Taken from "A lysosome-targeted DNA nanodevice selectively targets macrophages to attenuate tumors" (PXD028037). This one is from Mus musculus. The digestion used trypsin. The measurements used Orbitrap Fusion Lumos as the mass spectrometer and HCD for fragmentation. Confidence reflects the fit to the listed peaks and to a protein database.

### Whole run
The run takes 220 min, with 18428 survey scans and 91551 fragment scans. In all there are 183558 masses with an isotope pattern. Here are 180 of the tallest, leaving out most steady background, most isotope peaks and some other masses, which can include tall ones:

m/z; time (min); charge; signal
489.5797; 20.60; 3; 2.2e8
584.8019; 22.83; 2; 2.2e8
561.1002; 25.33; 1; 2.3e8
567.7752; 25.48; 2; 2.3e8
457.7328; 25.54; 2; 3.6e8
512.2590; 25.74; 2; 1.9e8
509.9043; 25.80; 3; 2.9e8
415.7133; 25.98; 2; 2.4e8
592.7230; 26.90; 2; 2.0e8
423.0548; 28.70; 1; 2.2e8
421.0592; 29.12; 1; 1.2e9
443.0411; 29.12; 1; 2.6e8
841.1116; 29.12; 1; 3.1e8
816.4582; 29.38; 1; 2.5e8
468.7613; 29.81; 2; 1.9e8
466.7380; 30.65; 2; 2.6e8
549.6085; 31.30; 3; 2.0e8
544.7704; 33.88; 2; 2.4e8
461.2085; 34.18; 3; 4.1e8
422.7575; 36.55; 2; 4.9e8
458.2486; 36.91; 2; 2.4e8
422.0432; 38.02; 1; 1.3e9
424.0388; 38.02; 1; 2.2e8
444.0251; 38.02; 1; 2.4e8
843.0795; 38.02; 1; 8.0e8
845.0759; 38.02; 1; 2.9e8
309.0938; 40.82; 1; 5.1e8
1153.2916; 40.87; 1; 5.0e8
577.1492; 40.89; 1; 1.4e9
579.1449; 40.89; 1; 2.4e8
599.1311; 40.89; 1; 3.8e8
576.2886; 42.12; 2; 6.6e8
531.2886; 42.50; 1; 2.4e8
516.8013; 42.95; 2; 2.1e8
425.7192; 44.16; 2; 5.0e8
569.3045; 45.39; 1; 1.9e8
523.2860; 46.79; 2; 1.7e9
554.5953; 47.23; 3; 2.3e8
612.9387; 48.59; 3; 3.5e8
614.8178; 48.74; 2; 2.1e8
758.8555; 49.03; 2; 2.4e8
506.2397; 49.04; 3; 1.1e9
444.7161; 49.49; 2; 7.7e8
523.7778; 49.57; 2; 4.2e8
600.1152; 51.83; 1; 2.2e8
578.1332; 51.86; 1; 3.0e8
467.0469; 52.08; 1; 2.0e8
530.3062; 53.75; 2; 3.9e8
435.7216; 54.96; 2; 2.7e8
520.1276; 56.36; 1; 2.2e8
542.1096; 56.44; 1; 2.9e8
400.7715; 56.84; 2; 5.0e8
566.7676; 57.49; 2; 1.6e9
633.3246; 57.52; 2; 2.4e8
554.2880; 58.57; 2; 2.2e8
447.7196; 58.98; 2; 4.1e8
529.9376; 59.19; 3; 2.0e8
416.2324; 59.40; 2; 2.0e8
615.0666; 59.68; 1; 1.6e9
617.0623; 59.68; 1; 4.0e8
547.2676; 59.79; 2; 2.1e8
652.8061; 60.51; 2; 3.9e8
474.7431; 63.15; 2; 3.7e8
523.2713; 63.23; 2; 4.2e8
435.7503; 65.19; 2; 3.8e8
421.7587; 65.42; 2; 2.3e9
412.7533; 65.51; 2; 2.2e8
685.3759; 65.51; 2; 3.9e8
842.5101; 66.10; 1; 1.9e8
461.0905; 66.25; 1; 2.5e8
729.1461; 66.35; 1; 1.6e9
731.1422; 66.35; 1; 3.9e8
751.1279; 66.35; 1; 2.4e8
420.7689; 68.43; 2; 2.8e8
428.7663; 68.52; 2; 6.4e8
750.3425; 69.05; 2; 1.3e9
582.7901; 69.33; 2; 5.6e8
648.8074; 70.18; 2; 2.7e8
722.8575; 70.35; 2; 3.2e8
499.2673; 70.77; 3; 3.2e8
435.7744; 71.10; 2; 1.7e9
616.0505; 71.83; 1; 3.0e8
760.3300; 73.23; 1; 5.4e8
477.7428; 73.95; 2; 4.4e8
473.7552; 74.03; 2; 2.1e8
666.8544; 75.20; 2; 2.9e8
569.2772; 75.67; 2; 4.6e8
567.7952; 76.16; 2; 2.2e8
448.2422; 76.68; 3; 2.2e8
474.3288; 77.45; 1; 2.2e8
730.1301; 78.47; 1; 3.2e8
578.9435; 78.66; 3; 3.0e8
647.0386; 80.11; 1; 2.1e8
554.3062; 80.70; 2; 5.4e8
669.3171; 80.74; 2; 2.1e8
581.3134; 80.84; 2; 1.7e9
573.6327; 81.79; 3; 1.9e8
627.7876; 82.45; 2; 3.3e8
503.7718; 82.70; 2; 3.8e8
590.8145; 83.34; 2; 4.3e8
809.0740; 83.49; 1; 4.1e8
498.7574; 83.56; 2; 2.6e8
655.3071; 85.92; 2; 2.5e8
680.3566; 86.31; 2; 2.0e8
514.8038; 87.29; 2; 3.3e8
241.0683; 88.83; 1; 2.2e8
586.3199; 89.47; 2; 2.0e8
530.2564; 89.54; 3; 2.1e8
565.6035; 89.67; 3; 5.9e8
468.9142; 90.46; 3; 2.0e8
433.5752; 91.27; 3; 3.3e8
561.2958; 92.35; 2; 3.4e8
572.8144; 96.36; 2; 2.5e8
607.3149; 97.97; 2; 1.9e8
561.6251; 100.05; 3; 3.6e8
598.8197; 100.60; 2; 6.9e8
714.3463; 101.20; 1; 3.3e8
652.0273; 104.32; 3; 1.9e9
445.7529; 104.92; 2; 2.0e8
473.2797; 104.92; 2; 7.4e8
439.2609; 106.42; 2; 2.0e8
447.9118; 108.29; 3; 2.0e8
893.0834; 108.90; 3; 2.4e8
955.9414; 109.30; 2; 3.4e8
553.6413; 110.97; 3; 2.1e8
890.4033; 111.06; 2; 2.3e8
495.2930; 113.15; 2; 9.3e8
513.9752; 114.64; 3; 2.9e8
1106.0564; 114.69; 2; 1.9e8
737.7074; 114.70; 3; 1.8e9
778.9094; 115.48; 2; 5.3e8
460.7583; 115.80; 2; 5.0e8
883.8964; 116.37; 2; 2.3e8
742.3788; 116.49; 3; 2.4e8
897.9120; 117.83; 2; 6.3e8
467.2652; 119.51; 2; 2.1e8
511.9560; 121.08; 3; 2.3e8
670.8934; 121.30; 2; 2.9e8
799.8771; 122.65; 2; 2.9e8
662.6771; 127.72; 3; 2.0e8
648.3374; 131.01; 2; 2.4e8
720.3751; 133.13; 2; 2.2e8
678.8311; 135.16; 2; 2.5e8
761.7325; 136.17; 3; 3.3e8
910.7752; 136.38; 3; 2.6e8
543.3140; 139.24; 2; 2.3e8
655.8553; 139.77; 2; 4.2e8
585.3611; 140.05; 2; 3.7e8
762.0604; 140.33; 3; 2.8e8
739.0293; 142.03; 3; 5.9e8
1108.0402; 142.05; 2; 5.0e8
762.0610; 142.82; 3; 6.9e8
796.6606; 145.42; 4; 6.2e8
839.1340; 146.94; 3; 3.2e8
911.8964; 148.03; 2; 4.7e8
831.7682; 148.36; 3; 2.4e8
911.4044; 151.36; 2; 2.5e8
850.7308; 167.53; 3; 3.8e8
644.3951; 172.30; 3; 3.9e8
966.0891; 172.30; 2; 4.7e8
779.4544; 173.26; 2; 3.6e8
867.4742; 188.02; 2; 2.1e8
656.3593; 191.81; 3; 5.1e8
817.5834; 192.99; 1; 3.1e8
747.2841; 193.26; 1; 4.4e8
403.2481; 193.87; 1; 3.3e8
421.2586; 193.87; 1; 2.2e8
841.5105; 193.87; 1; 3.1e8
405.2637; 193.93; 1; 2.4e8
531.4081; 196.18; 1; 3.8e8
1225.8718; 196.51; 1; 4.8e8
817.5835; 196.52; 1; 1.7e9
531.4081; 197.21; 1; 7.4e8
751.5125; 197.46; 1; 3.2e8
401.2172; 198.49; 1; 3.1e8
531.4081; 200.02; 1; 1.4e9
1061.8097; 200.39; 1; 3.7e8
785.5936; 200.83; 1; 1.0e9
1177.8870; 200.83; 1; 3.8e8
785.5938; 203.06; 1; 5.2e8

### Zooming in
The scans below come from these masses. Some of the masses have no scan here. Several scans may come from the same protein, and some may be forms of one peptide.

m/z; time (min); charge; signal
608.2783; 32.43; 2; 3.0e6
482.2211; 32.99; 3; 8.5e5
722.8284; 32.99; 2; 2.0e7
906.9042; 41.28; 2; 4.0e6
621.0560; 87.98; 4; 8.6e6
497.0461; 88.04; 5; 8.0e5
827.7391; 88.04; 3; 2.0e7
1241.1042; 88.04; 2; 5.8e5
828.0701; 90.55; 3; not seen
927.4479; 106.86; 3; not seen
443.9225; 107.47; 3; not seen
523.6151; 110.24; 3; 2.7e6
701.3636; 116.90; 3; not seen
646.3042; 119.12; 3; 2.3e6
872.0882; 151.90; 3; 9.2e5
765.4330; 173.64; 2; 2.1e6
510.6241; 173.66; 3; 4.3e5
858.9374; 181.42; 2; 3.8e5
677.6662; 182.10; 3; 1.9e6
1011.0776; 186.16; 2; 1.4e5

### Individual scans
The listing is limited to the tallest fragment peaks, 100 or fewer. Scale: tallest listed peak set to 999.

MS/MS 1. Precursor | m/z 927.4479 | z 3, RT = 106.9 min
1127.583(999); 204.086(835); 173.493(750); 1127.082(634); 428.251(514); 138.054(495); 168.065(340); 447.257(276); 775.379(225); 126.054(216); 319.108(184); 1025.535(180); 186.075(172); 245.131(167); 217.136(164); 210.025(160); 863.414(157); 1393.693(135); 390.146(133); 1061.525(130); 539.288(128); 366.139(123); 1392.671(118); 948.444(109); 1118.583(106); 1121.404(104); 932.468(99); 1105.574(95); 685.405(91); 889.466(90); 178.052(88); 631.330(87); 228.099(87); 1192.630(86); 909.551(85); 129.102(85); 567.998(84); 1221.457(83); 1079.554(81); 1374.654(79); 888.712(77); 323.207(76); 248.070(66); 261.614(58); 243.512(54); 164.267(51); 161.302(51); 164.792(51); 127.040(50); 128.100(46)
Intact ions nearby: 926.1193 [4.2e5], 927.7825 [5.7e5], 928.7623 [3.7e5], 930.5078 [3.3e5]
Ions assigned: -
Best match: none found

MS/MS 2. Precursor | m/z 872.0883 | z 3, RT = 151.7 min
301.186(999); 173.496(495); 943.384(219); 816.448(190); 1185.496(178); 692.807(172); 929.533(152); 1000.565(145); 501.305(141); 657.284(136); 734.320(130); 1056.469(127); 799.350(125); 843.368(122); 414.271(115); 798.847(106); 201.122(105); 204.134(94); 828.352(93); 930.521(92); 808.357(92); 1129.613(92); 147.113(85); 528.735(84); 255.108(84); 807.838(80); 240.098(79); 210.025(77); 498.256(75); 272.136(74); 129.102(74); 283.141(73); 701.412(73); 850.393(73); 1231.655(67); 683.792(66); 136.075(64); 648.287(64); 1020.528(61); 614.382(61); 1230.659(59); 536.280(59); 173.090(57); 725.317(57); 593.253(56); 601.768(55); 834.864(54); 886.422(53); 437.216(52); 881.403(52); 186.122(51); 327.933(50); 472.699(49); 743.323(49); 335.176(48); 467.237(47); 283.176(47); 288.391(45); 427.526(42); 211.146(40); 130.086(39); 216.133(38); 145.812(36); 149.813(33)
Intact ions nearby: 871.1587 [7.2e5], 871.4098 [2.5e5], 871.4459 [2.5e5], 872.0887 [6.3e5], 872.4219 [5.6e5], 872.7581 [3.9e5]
Ions assigned: y1 (147.113), y2 (204.134), y3 (301.186), y4 (414.271), y5 (501.305), y6 (614.382), y7 (701.412), y8 (816.448), y9 (929.533), y10 (1000.565), y11 (1129.613), y12 (1230.659), b2 (272.136), b8 (828.352), b9 (943.384), b10 (1056.469), b10^2 (528.735), b11 (1185.496), b11^2 (593.253), b12^2 (657.284), b13^2 (692.807), b14^2 (743.323), b15^2 (807.838), b16^2 (843.368), y1-H2O (129.102), y1-NH3 (130.086), y2-H2O (186.122), y3-H2O (283.176), b2-NH3 (255.108), b12-H2O^2 (648.287), b13-H2O^2 (683.792), b14-H2O^2 (734.320), b15-H2O^2 (798.847), b16-NH3^2 (834.864), int(SI) (201.122), int(LP) (211.146), b15-H2O^2 isotope (799.350), y12 isotope (1231.655)
Best match: DRPGTGEDDLEQATEALDSISLPGK, probability 99%
Source protein: WD repeat-containing protein 81 (Wdr81, Q5ND34)

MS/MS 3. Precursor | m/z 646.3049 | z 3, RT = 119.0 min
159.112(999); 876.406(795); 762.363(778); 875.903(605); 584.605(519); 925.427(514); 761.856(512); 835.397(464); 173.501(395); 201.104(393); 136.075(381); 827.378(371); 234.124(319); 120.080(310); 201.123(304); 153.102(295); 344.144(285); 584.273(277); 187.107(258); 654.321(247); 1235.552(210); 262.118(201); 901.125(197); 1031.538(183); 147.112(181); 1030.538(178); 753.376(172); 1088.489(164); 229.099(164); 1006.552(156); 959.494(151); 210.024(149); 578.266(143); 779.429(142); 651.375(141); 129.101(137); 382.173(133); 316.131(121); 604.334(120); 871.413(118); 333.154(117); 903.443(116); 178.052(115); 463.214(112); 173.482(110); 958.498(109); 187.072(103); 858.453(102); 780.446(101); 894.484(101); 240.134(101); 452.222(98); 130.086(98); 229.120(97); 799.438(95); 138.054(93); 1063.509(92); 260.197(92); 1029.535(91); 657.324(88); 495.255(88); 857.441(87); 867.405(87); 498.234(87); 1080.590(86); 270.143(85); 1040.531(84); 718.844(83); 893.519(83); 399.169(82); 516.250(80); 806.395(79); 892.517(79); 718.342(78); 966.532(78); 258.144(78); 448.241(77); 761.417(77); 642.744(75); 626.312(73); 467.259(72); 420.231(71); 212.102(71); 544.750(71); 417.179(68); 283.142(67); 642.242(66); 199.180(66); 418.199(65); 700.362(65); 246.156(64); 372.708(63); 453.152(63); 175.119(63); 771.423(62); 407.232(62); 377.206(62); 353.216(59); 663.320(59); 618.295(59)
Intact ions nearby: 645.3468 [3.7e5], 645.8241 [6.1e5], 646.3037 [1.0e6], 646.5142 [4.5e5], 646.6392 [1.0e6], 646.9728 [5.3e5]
Ions assigned: -
Best match: no peptide assigned

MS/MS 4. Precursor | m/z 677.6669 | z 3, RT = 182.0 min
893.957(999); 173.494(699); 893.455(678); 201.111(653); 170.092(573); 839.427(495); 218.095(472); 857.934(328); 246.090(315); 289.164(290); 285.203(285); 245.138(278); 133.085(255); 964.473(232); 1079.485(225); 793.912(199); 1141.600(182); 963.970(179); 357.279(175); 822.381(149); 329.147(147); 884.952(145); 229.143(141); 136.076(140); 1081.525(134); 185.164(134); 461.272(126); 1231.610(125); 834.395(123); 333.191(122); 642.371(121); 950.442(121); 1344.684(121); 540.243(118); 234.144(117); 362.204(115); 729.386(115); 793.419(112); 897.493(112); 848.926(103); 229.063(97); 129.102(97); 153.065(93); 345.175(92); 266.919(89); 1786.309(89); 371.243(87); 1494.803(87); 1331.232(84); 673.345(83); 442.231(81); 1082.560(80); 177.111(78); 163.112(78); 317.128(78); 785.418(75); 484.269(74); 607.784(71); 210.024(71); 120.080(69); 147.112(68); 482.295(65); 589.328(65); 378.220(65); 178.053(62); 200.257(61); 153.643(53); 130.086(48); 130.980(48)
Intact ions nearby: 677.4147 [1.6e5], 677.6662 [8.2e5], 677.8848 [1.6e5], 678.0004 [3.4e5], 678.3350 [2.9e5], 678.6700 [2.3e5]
Ions assigned: y1 (147.112), y2 (234.144), y3 (362.204), y4 (461.272), y5 (589.328), y7 (839.427), y10 (1231.610), y11 (1344.684), y12^2 (729.386), y13^2 (793.419), y14^2 (857.934), y15^2 (893.455), b2 (246.090), b3 (317.128), b9 (1079.485), y1-H2O (129.102), y1-NH3 (130.086), y3-NH3 (345.175), y10-NH3^2 (607.784), y14-H2O^2 (848.926), y15-NH3^2 (884.952), b2-NH3 (229.063), a2 (218.095), int(AEQ) (329.147), int(AEQI) (442.231), immonium Y (136.076), y15^2 isotope (893.957)
Best match: NMAEQIIQEIYSQVQSK plus a sodium ion in place of a proton (+21.982 Da), site not determined, probability 90%
Source protein: Transketolase (Tkt, P40142)

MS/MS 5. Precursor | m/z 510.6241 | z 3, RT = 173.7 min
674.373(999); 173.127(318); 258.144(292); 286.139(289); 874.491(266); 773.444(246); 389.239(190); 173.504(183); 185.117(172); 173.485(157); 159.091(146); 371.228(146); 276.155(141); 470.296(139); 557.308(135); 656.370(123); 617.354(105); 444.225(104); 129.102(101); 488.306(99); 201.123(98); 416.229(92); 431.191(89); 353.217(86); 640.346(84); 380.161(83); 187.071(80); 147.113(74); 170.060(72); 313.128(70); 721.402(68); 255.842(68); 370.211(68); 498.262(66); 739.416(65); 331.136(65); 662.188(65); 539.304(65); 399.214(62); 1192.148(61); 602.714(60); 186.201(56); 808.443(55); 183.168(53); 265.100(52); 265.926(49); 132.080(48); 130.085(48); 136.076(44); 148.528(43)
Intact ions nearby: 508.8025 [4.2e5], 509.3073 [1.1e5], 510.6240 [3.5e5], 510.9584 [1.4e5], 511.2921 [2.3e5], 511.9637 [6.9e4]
Ions assigned: y1 (147.113), y2 (276.155), y3 (389.239), y4 (488.306), y5 (617.354), y6 (674.373), y7 (773.444), y8 (874.491), b3 (331.136), b4 (444.225), b5 (557.308), b6 (656.370), y1-H2O (129.102), y1-NH3 (130.085), y2-H2O (258.144), y3-H2O (371.228), y4-H2O (470.296), b3-H2O (313.128), b5-H2O (539.304), b7-H2O (739.416), a4 (416.229), int(VT-CO) (173.127), int(GE) (187.071), int(VT) (201.123), int(VGE) (286.139), immonium W (159.091)
Best match: WSGLLVTVGEVLEK, probability 99%
Source protein: Protein PRRC1 (Prrc1, Q3UPH1)

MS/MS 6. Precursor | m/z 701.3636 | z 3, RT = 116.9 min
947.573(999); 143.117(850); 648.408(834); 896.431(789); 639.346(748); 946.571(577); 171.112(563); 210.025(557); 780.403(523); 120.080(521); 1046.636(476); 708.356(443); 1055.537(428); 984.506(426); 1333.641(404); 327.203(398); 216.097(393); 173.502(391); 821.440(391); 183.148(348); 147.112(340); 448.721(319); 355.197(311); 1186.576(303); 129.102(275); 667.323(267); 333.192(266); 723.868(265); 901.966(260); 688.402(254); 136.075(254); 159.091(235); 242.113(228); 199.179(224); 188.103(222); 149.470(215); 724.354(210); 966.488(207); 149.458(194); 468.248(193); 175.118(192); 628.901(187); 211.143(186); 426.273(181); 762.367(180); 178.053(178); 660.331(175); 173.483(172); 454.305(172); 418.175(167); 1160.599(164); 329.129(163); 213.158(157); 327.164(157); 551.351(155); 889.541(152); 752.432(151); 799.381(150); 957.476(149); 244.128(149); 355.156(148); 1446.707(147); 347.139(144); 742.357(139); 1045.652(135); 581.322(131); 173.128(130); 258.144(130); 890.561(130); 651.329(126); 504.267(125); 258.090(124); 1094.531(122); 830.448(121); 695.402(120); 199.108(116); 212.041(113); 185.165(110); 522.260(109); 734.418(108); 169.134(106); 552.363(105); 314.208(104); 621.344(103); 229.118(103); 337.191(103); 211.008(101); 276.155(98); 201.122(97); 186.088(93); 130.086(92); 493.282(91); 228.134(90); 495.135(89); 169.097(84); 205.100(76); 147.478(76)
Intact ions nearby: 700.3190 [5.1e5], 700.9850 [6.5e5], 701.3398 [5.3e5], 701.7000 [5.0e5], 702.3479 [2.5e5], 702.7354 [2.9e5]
Ions assigned: y1 (147.112), y2 (333.192), y12 (1333.641), y12^2 (667.323), y13 (1446.707), y13^2 (723.868), y14^2 (780.403), y17^2 (901.966), y18^2 (966.488), b2 (171.112), y1-H2O (129.102), y1-NH3 (130.086), y15-NH3^2 (821.440), y18-H2O^2 (957.476), a2 (143.117), int(GSV) (244.128), int(LIS) (314.208), immonium W (159.091)
Best match: AVEGSVLISSSSDHSLTVWK, probability 90%
Source protein: WD repeat-containing protein 81 (Wdr81, Q5ND34)
Another precursor seems to contribute: SGPIVGGALPPPPIK/2 at m/z 700.42, with b3 (242.113), b4 (355.197), y4 (454.305), y5 (551.351), b8 (639.346), y6 (648.408), b9 (752.432), y10 (946.571)

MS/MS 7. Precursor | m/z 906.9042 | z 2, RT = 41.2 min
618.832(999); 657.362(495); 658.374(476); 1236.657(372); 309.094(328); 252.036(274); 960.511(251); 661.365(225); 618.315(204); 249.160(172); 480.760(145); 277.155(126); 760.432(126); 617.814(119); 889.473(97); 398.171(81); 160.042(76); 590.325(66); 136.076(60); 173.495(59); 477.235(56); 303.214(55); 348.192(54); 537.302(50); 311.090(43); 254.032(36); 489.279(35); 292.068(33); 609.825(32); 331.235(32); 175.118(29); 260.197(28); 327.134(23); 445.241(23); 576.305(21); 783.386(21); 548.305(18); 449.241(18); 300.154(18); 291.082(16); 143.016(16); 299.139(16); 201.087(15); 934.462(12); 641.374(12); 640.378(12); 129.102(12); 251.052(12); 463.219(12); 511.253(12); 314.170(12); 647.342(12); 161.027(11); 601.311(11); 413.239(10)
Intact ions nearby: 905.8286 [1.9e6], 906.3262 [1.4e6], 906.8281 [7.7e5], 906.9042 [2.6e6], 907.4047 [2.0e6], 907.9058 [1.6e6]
Ions assigned: -
Best match: no reliable match

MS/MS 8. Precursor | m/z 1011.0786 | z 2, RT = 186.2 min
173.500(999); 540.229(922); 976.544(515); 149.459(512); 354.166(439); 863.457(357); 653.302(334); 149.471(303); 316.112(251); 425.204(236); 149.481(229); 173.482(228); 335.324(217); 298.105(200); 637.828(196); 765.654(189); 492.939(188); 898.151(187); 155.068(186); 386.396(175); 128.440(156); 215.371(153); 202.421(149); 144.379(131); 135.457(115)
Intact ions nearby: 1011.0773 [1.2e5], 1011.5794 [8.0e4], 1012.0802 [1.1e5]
Ions assigned: -
Best match: no reliable match

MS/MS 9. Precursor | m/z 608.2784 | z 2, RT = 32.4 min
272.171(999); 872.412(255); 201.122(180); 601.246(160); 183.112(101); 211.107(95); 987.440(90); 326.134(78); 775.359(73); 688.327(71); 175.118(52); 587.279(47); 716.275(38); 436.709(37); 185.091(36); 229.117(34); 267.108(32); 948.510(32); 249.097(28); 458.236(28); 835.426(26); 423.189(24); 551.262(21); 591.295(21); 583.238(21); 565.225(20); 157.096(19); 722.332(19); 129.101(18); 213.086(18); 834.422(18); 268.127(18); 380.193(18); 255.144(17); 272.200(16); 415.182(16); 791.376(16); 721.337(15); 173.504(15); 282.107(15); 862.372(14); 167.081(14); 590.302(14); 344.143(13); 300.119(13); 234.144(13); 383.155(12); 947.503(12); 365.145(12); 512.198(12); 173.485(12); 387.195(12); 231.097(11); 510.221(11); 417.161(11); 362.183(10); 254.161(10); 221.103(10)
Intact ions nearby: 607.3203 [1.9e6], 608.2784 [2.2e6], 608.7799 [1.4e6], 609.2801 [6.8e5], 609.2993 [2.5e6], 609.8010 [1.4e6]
Ions assigned: y1 (175.118), y2 (272.171), y3 (387.195), y4 (458.236), y5 (587.279), y6 (688.327), y7 (775.359), y8 (872.412), y8^2 (436.709), y9 (987.440), b2 (229.117), b3 (344.143), y2-H2O (254.161), y2-NH3 (255.144), b2-H2O (211.107), b3-H2O (326.134), b4-H2O (423.189), b5-H2O (510.221), a2 (201.122), int(PS-CO) (157.096), int(PS-H2O) (167.081), int(PS) (185.091), int(DP) (213.086), int(TE) (231.097), int(DPS-H2O) (282.107), int(DPS) (300.119), int(PSTE) (415.182), int(TEAD) (417.161), int(PSTEAD) (601.246)
Best match: EVDPSTEADPR, probability 99%
Source protein: Isoform 2 of Sequestosome-1 (Sqstm1, Q64337-2)

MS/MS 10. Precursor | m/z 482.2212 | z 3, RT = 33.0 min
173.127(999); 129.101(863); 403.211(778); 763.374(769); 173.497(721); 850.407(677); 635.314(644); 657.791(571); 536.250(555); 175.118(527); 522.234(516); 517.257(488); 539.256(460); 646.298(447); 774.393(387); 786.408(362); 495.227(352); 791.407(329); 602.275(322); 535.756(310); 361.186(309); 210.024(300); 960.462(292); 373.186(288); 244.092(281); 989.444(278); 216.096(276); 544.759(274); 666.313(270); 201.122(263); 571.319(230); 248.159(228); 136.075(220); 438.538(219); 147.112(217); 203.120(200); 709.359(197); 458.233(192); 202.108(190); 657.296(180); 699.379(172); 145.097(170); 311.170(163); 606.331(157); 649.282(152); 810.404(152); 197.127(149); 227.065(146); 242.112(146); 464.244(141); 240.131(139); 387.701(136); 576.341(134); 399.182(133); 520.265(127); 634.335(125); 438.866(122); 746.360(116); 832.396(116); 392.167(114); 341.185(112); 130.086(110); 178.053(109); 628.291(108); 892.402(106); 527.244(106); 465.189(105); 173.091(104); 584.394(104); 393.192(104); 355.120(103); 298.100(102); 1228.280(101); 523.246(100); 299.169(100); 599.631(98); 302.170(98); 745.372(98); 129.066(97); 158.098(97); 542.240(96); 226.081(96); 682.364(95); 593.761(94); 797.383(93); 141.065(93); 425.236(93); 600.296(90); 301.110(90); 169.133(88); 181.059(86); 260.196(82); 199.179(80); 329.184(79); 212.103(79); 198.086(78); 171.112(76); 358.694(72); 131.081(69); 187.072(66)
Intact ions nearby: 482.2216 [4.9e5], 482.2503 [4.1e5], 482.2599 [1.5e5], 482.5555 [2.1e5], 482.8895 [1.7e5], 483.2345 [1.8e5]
Ions assigned: y1 (175.118), y3 (403.211), y3^2 (202.108), y4 (517.257), y5 (646.298), y6 (774.393), y6^2 (387.701), y8 (960.462), y9^2 (544.759), y10^2 (602.275), y11^2 (666.313), b2 (242.112), y5-H2O (628.291), y9-H2O^2 (535.756), y9-NH3^2 (536.250), y10-NH3^2 (593.761), y11-H2O^2 (657.296), y11-NH3^2 (657.791)
Best match: [+42.0106]-AQDQGEKENPMR, probability 99%
Source protein: Large ribosomal subunit protein uL5 (Rpl11, Q9CXW4)
Another precursor seems to contribute: ISQLEM[+15.9949]AR/2 at m/z 482.25, with b2 (201.122), b3 (329.184), y3 (393.192), y4 (522.234), y5 (635.314), y6 (763.374), y7 (850.407)

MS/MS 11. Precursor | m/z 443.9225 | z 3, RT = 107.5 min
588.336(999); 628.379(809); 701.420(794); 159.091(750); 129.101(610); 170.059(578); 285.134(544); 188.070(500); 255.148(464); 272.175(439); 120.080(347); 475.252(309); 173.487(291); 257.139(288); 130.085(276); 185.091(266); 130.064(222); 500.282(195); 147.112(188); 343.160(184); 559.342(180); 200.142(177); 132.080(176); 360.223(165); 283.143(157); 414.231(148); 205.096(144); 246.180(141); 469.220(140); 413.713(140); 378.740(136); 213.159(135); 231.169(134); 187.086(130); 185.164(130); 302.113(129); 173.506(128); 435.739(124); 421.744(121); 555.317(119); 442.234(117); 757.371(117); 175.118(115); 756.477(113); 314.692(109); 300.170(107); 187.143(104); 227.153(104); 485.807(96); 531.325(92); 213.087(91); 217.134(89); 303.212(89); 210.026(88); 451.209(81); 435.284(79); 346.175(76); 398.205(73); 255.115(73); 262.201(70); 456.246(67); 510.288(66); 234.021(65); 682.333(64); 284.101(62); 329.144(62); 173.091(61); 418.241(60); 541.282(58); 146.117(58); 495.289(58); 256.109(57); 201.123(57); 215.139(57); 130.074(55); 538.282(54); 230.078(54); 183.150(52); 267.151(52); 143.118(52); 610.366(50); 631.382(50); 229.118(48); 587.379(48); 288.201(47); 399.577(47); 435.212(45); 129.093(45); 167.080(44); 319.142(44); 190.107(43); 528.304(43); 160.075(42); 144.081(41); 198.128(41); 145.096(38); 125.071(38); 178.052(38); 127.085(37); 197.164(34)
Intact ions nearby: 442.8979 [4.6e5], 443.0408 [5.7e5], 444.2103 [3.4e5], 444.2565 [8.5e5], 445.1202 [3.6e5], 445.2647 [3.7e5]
Ions assigned: y1 (147.112), y2 (303.212), y3 (418.241), y4 (531.325), y5 (628.379), y5^2 (314.692), y6 (756.477), y6^2 (378.740), y7^2 (435.284), y8^2 (485.807), y9^2 (559.342), b2 (213.087), y1-H2O (129.101), y1-NH3 (130.085), y5-H2O (610.366), a2 (185.091), immonium F (120.080)
Best match: DPFTIKPLDRK, probability 99%
Source protein: Transketolase (Tkt, P40142)

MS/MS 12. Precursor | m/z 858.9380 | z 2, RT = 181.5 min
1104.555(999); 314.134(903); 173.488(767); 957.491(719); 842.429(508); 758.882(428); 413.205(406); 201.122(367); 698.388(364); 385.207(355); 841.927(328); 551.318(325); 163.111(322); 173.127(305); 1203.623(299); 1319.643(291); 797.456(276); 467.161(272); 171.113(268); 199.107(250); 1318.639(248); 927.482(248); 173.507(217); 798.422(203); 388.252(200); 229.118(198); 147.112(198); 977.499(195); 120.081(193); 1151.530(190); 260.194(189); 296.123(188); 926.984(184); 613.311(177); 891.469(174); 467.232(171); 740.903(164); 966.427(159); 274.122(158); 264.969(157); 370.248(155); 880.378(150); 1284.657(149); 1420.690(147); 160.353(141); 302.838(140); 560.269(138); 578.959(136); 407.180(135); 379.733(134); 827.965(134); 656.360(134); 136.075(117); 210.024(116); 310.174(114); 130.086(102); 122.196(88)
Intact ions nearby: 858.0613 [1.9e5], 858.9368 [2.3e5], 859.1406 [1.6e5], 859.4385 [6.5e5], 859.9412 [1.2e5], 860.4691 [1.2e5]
Ions assigned: y1 (147.112), y2 (260.194), y3 (388.252), y4 (551.318), y5 (698.388), y6 (797.456), y7 (957.491), y8 (1104.555), y9 (1203.623), y10 (1318.639), y12^2 (758.882), b2 (201.122), b6 (613.311), y1-NH3 (130.086), a2 (173.127), int(PTD-H2O) (296.123), int(PTD) (314.134), int(PTDV) (413.205), int(PTDVF) (560.269), immonium F (120.081), immonium Y (136.075), y10 isotope (1319.643)
Best match: LSPTDVFC[+57.0215]VFYQLK, probability 99%
Source protein: Proteasome assembly chaperone 1 (Psmg1, Q9JK23)

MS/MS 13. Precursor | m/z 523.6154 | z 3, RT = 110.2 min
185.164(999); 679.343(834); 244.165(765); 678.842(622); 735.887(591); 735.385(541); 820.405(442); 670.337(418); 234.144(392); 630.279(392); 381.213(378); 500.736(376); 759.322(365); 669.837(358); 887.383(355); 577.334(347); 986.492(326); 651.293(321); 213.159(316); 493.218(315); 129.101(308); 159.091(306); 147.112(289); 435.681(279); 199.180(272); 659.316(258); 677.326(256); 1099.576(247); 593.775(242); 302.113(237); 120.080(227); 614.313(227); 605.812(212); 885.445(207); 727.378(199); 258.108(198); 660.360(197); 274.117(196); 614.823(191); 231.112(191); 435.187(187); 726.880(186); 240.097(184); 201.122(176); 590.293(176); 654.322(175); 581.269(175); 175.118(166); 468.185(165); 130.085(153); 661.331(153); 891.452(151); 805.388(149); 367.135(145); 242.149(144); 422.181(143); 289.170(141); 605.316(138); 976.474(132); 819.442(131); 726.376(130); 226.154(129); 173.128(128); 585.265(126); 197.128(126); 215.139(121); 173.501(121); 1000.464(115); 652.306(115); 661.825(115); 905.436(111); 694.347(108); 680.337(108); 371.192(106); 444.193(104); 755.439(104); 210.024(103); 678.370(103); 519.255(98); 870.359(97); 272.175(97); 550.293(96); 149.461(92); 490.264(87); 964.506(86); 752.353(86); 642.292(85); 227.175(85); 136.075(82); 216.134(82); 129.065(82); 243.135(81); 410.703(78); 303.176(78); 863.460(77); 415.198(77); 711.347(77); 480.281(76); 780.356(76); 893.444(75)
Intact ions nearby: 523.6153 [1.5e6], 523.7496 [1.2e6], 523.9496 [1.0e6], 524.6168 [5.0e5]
Ions assigned: -
Best match: unidentified

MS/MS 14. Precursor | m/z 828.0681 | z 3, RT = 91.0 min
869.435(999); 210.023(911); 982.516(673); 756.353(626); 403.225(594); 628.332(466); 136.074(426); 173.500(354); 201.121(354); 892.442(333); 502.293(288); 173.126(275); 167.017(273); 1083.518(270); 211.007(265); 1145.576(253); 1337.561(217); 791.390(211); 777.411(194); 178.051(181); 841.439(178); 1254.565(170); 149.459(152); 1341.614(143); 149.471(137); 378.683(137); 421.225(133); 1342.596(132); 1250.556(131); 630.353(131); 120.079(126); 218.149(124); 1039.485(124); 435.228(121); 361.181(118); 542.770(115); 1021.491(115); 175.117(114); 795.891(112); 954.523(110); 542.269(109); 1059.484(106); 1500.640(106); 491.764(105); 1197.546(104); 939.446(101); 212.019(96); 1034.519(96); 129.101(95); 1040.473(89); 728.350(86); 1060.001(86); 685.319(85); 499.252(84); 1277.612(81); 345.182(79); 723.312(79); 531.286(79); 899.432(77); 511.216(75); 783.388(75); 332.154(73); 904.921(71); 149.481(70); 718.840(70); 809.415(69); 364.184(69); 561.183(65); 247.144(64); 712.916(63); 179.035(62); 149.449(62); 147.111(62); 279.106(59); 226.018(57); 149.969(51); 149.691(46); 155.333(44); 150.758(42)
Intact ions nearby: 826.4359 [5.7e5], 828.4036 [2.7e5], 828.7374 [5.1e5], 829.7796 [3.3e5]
Ions assigned: y1 (147.111), y2 (218.149), y4 (403.225), y5 (502.293), y6 (630.353), y7 (777.411), y8 (892.442), y9 (1021.491), y11 (1250.556), y12 (1337.561), y13 (1500.640), y16^2 (899.432), b3 (345.182), b6 (685.319), b7 (756.353), b7^2 (378.683), b8 (869.435), b8^2 (435.228), b9 (982.516), b9^2 (491.764), b10 (1145.576), b18^2 (1040.473), y1-H2O (129.101), y2-NH3 (201.121), b19-H2O^2 (1060.001), a8 (841.439), a9 (954.523), int(IYS) (364.184), immonium F (120.079), immonium Y (136.074)
Best match: TSRPENAIIYSN[+0.9840]NEDFQVGQAK, probability 55%; alternatively TSRPENAIIYSNN[+0.9840]EDFQVGQAK, probability 40%
Source protein: Transketolase (Tkt, P40142)

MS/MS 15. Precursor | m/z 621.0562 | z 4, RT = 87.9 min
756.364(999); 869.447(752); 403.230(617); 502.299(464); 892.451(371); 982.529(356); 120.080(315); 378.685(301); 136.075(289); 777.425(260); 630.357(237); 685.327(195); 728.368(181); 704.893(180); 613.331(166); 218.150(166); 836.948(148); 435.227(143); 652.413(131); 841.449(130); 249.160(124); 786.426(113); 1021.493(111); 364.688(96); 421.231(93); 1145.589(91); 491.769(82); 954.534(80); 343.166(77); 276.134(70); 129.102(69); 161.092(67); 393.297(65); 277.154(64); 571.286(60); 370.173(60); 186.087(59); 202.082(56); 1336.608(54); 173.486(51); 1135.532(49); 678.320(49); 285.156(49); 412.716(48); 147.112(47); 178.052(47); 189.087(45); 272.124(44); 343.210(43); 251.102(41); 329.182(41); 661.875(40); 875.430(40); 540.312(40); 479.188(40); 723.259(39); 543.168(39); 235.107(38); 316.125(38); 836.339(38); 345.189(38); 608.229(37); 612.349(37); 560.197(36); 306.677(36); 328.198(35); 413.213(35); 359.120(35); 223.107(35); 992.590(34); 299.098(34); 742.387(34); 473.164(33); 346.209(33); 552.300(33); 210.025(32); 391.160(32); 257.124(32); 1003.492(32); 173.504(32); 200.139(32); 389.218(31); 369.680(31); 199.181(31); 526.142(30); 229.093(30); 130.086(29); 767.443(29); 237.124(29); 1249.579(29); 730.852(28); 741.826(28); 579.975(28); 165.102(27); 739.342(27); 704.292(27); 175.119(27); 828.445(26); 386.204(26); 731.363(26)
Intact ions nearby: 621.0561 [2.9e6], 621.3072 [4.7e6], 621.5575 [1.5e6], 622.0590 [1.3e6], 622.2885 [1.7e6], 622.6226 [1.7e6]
Ions assigned: y1 (147.112), y2 (218.150), y3 (346.209), y4 (403.230), y5 (502.299), y6 (630.357), y7 (777.425), y7^2 (389.218), y8 (892.451), y9 (1021.493), y10 (1135.532), y11 (1249.579), y12 (1336.608), b2 (189.087), b3 (345.189), b5 (571.286), b6 (685.327), b6^2 (343.166), b7 (756.364), b7^2 (378.685), b8 (869.447), b8^2 (435.227), b9 (982.529), b9^2 (491.769), b10 (1145.589), y1-H2O (129.102), y1-NH3 (130.086), y2-H2O (200.139), y3-H2O (328.198), y3-NH3 (329.182), y4-NH3 (386.204), y6-NH3 (613.331), y8-NH3 (875.430), y9-H2O (1003.492), y13-NH3^2 (741.826), b7-NH3 (739.342), b7-H2O^2 (369.680), b7-NH3^2 (370.173), a2 (161.092), a7 (728.368), a8 (841.449), a9 (954.534), int(NA) (186.087), int(SN) (202.082), int(YS-CO) (223.107), int(NN) (229.093), int(IY-CO) (249.160), int(YS) (251.102), int(GQA) (257.124), int(FQ) (276.134), int(IY) (277.154), int(QVG) (285.156), int(SNN) (316.125), int(NED) (359.120), int(DFQ) (391.160), int(QVGQ) (413.213), int(NNED) (473.164), int(YSNN) (479.188), immonium F (120.080), immonium Y (136.075)
Best match: TSRPENAIIYSNNEDFQVGQAK, probability 99%
Source protein: Transketolase (Tkt, P40142)

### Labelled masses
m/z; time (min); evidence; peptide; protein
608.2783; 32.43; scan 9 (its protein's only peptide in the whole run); EVDPSTEADPR; Sqstm1 (rests on one peptide)
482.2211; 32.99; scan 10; [+42.0106]-AQDQGEKENPMR; Rpl11
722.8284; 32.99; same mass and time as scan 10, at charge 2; [+42.0106]-AQDQGEKENPMR; Rpl11
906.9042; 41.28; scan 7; unlabelled; -
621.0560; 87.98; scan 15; TSRPENAIIYSNNEDFQVGQAK; Tkt
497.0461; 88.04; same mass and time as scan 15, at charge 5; TSRPENAIIYSNNEDFQVGQAK; Tkt
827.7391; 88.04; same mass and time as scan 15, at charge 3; TSRPENAIIYSNNEDFQVGQAK; Tkt
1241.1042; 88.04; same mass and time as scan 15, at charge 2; TSRPENAIIYSNNEDFQVGQAK; Tkt
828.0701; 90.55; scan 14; TSRPENAIIYSN[+0.9840]NEDFQVGQAK (site uncertain); Tkt
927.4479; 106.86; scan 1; unlabelled; -
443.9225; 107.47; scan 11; DPFTIKPLDRK; Tkt
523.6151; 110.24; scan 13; unlabelled; -
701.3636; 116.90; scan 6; AVEGSVLISSSSDHSLTVWK; Wdr81
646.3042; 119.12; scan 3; unlabelled; -
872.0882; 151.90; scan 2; DRPGTGEDDLEQATEALDSISLPGK; Wdr81
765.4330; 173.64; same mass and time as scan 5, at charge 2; WSGLLVTVGEVLEK; Prrc1
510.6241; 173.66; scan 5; WSGLLVTVGEVLEK; Prrc1
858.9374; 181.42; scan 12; LSPTDVFC[+57.0215]VFYQLK; Psmg1
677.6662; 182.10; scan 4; NMAEQIIQEIYSQVQSK with a sodium ion in place of a proton (+21.982 Da); the site is not settled; Tkt
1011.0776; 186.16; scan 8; unlabelled; -

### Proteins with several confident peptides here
- Scans 2 and 6: 2 peptides of WD repeat-containing protein 81 (Wdr81, Q5ND34). These scans cover residues 645-669 and 1829-1848 of its 1934 residues.
- Scans 4, 11, 14 and 15: 3 peptides of Transketolase (Tkt, P40142). These scans cover residues 265-281, 472-493 and 533-543 of its 623 residues.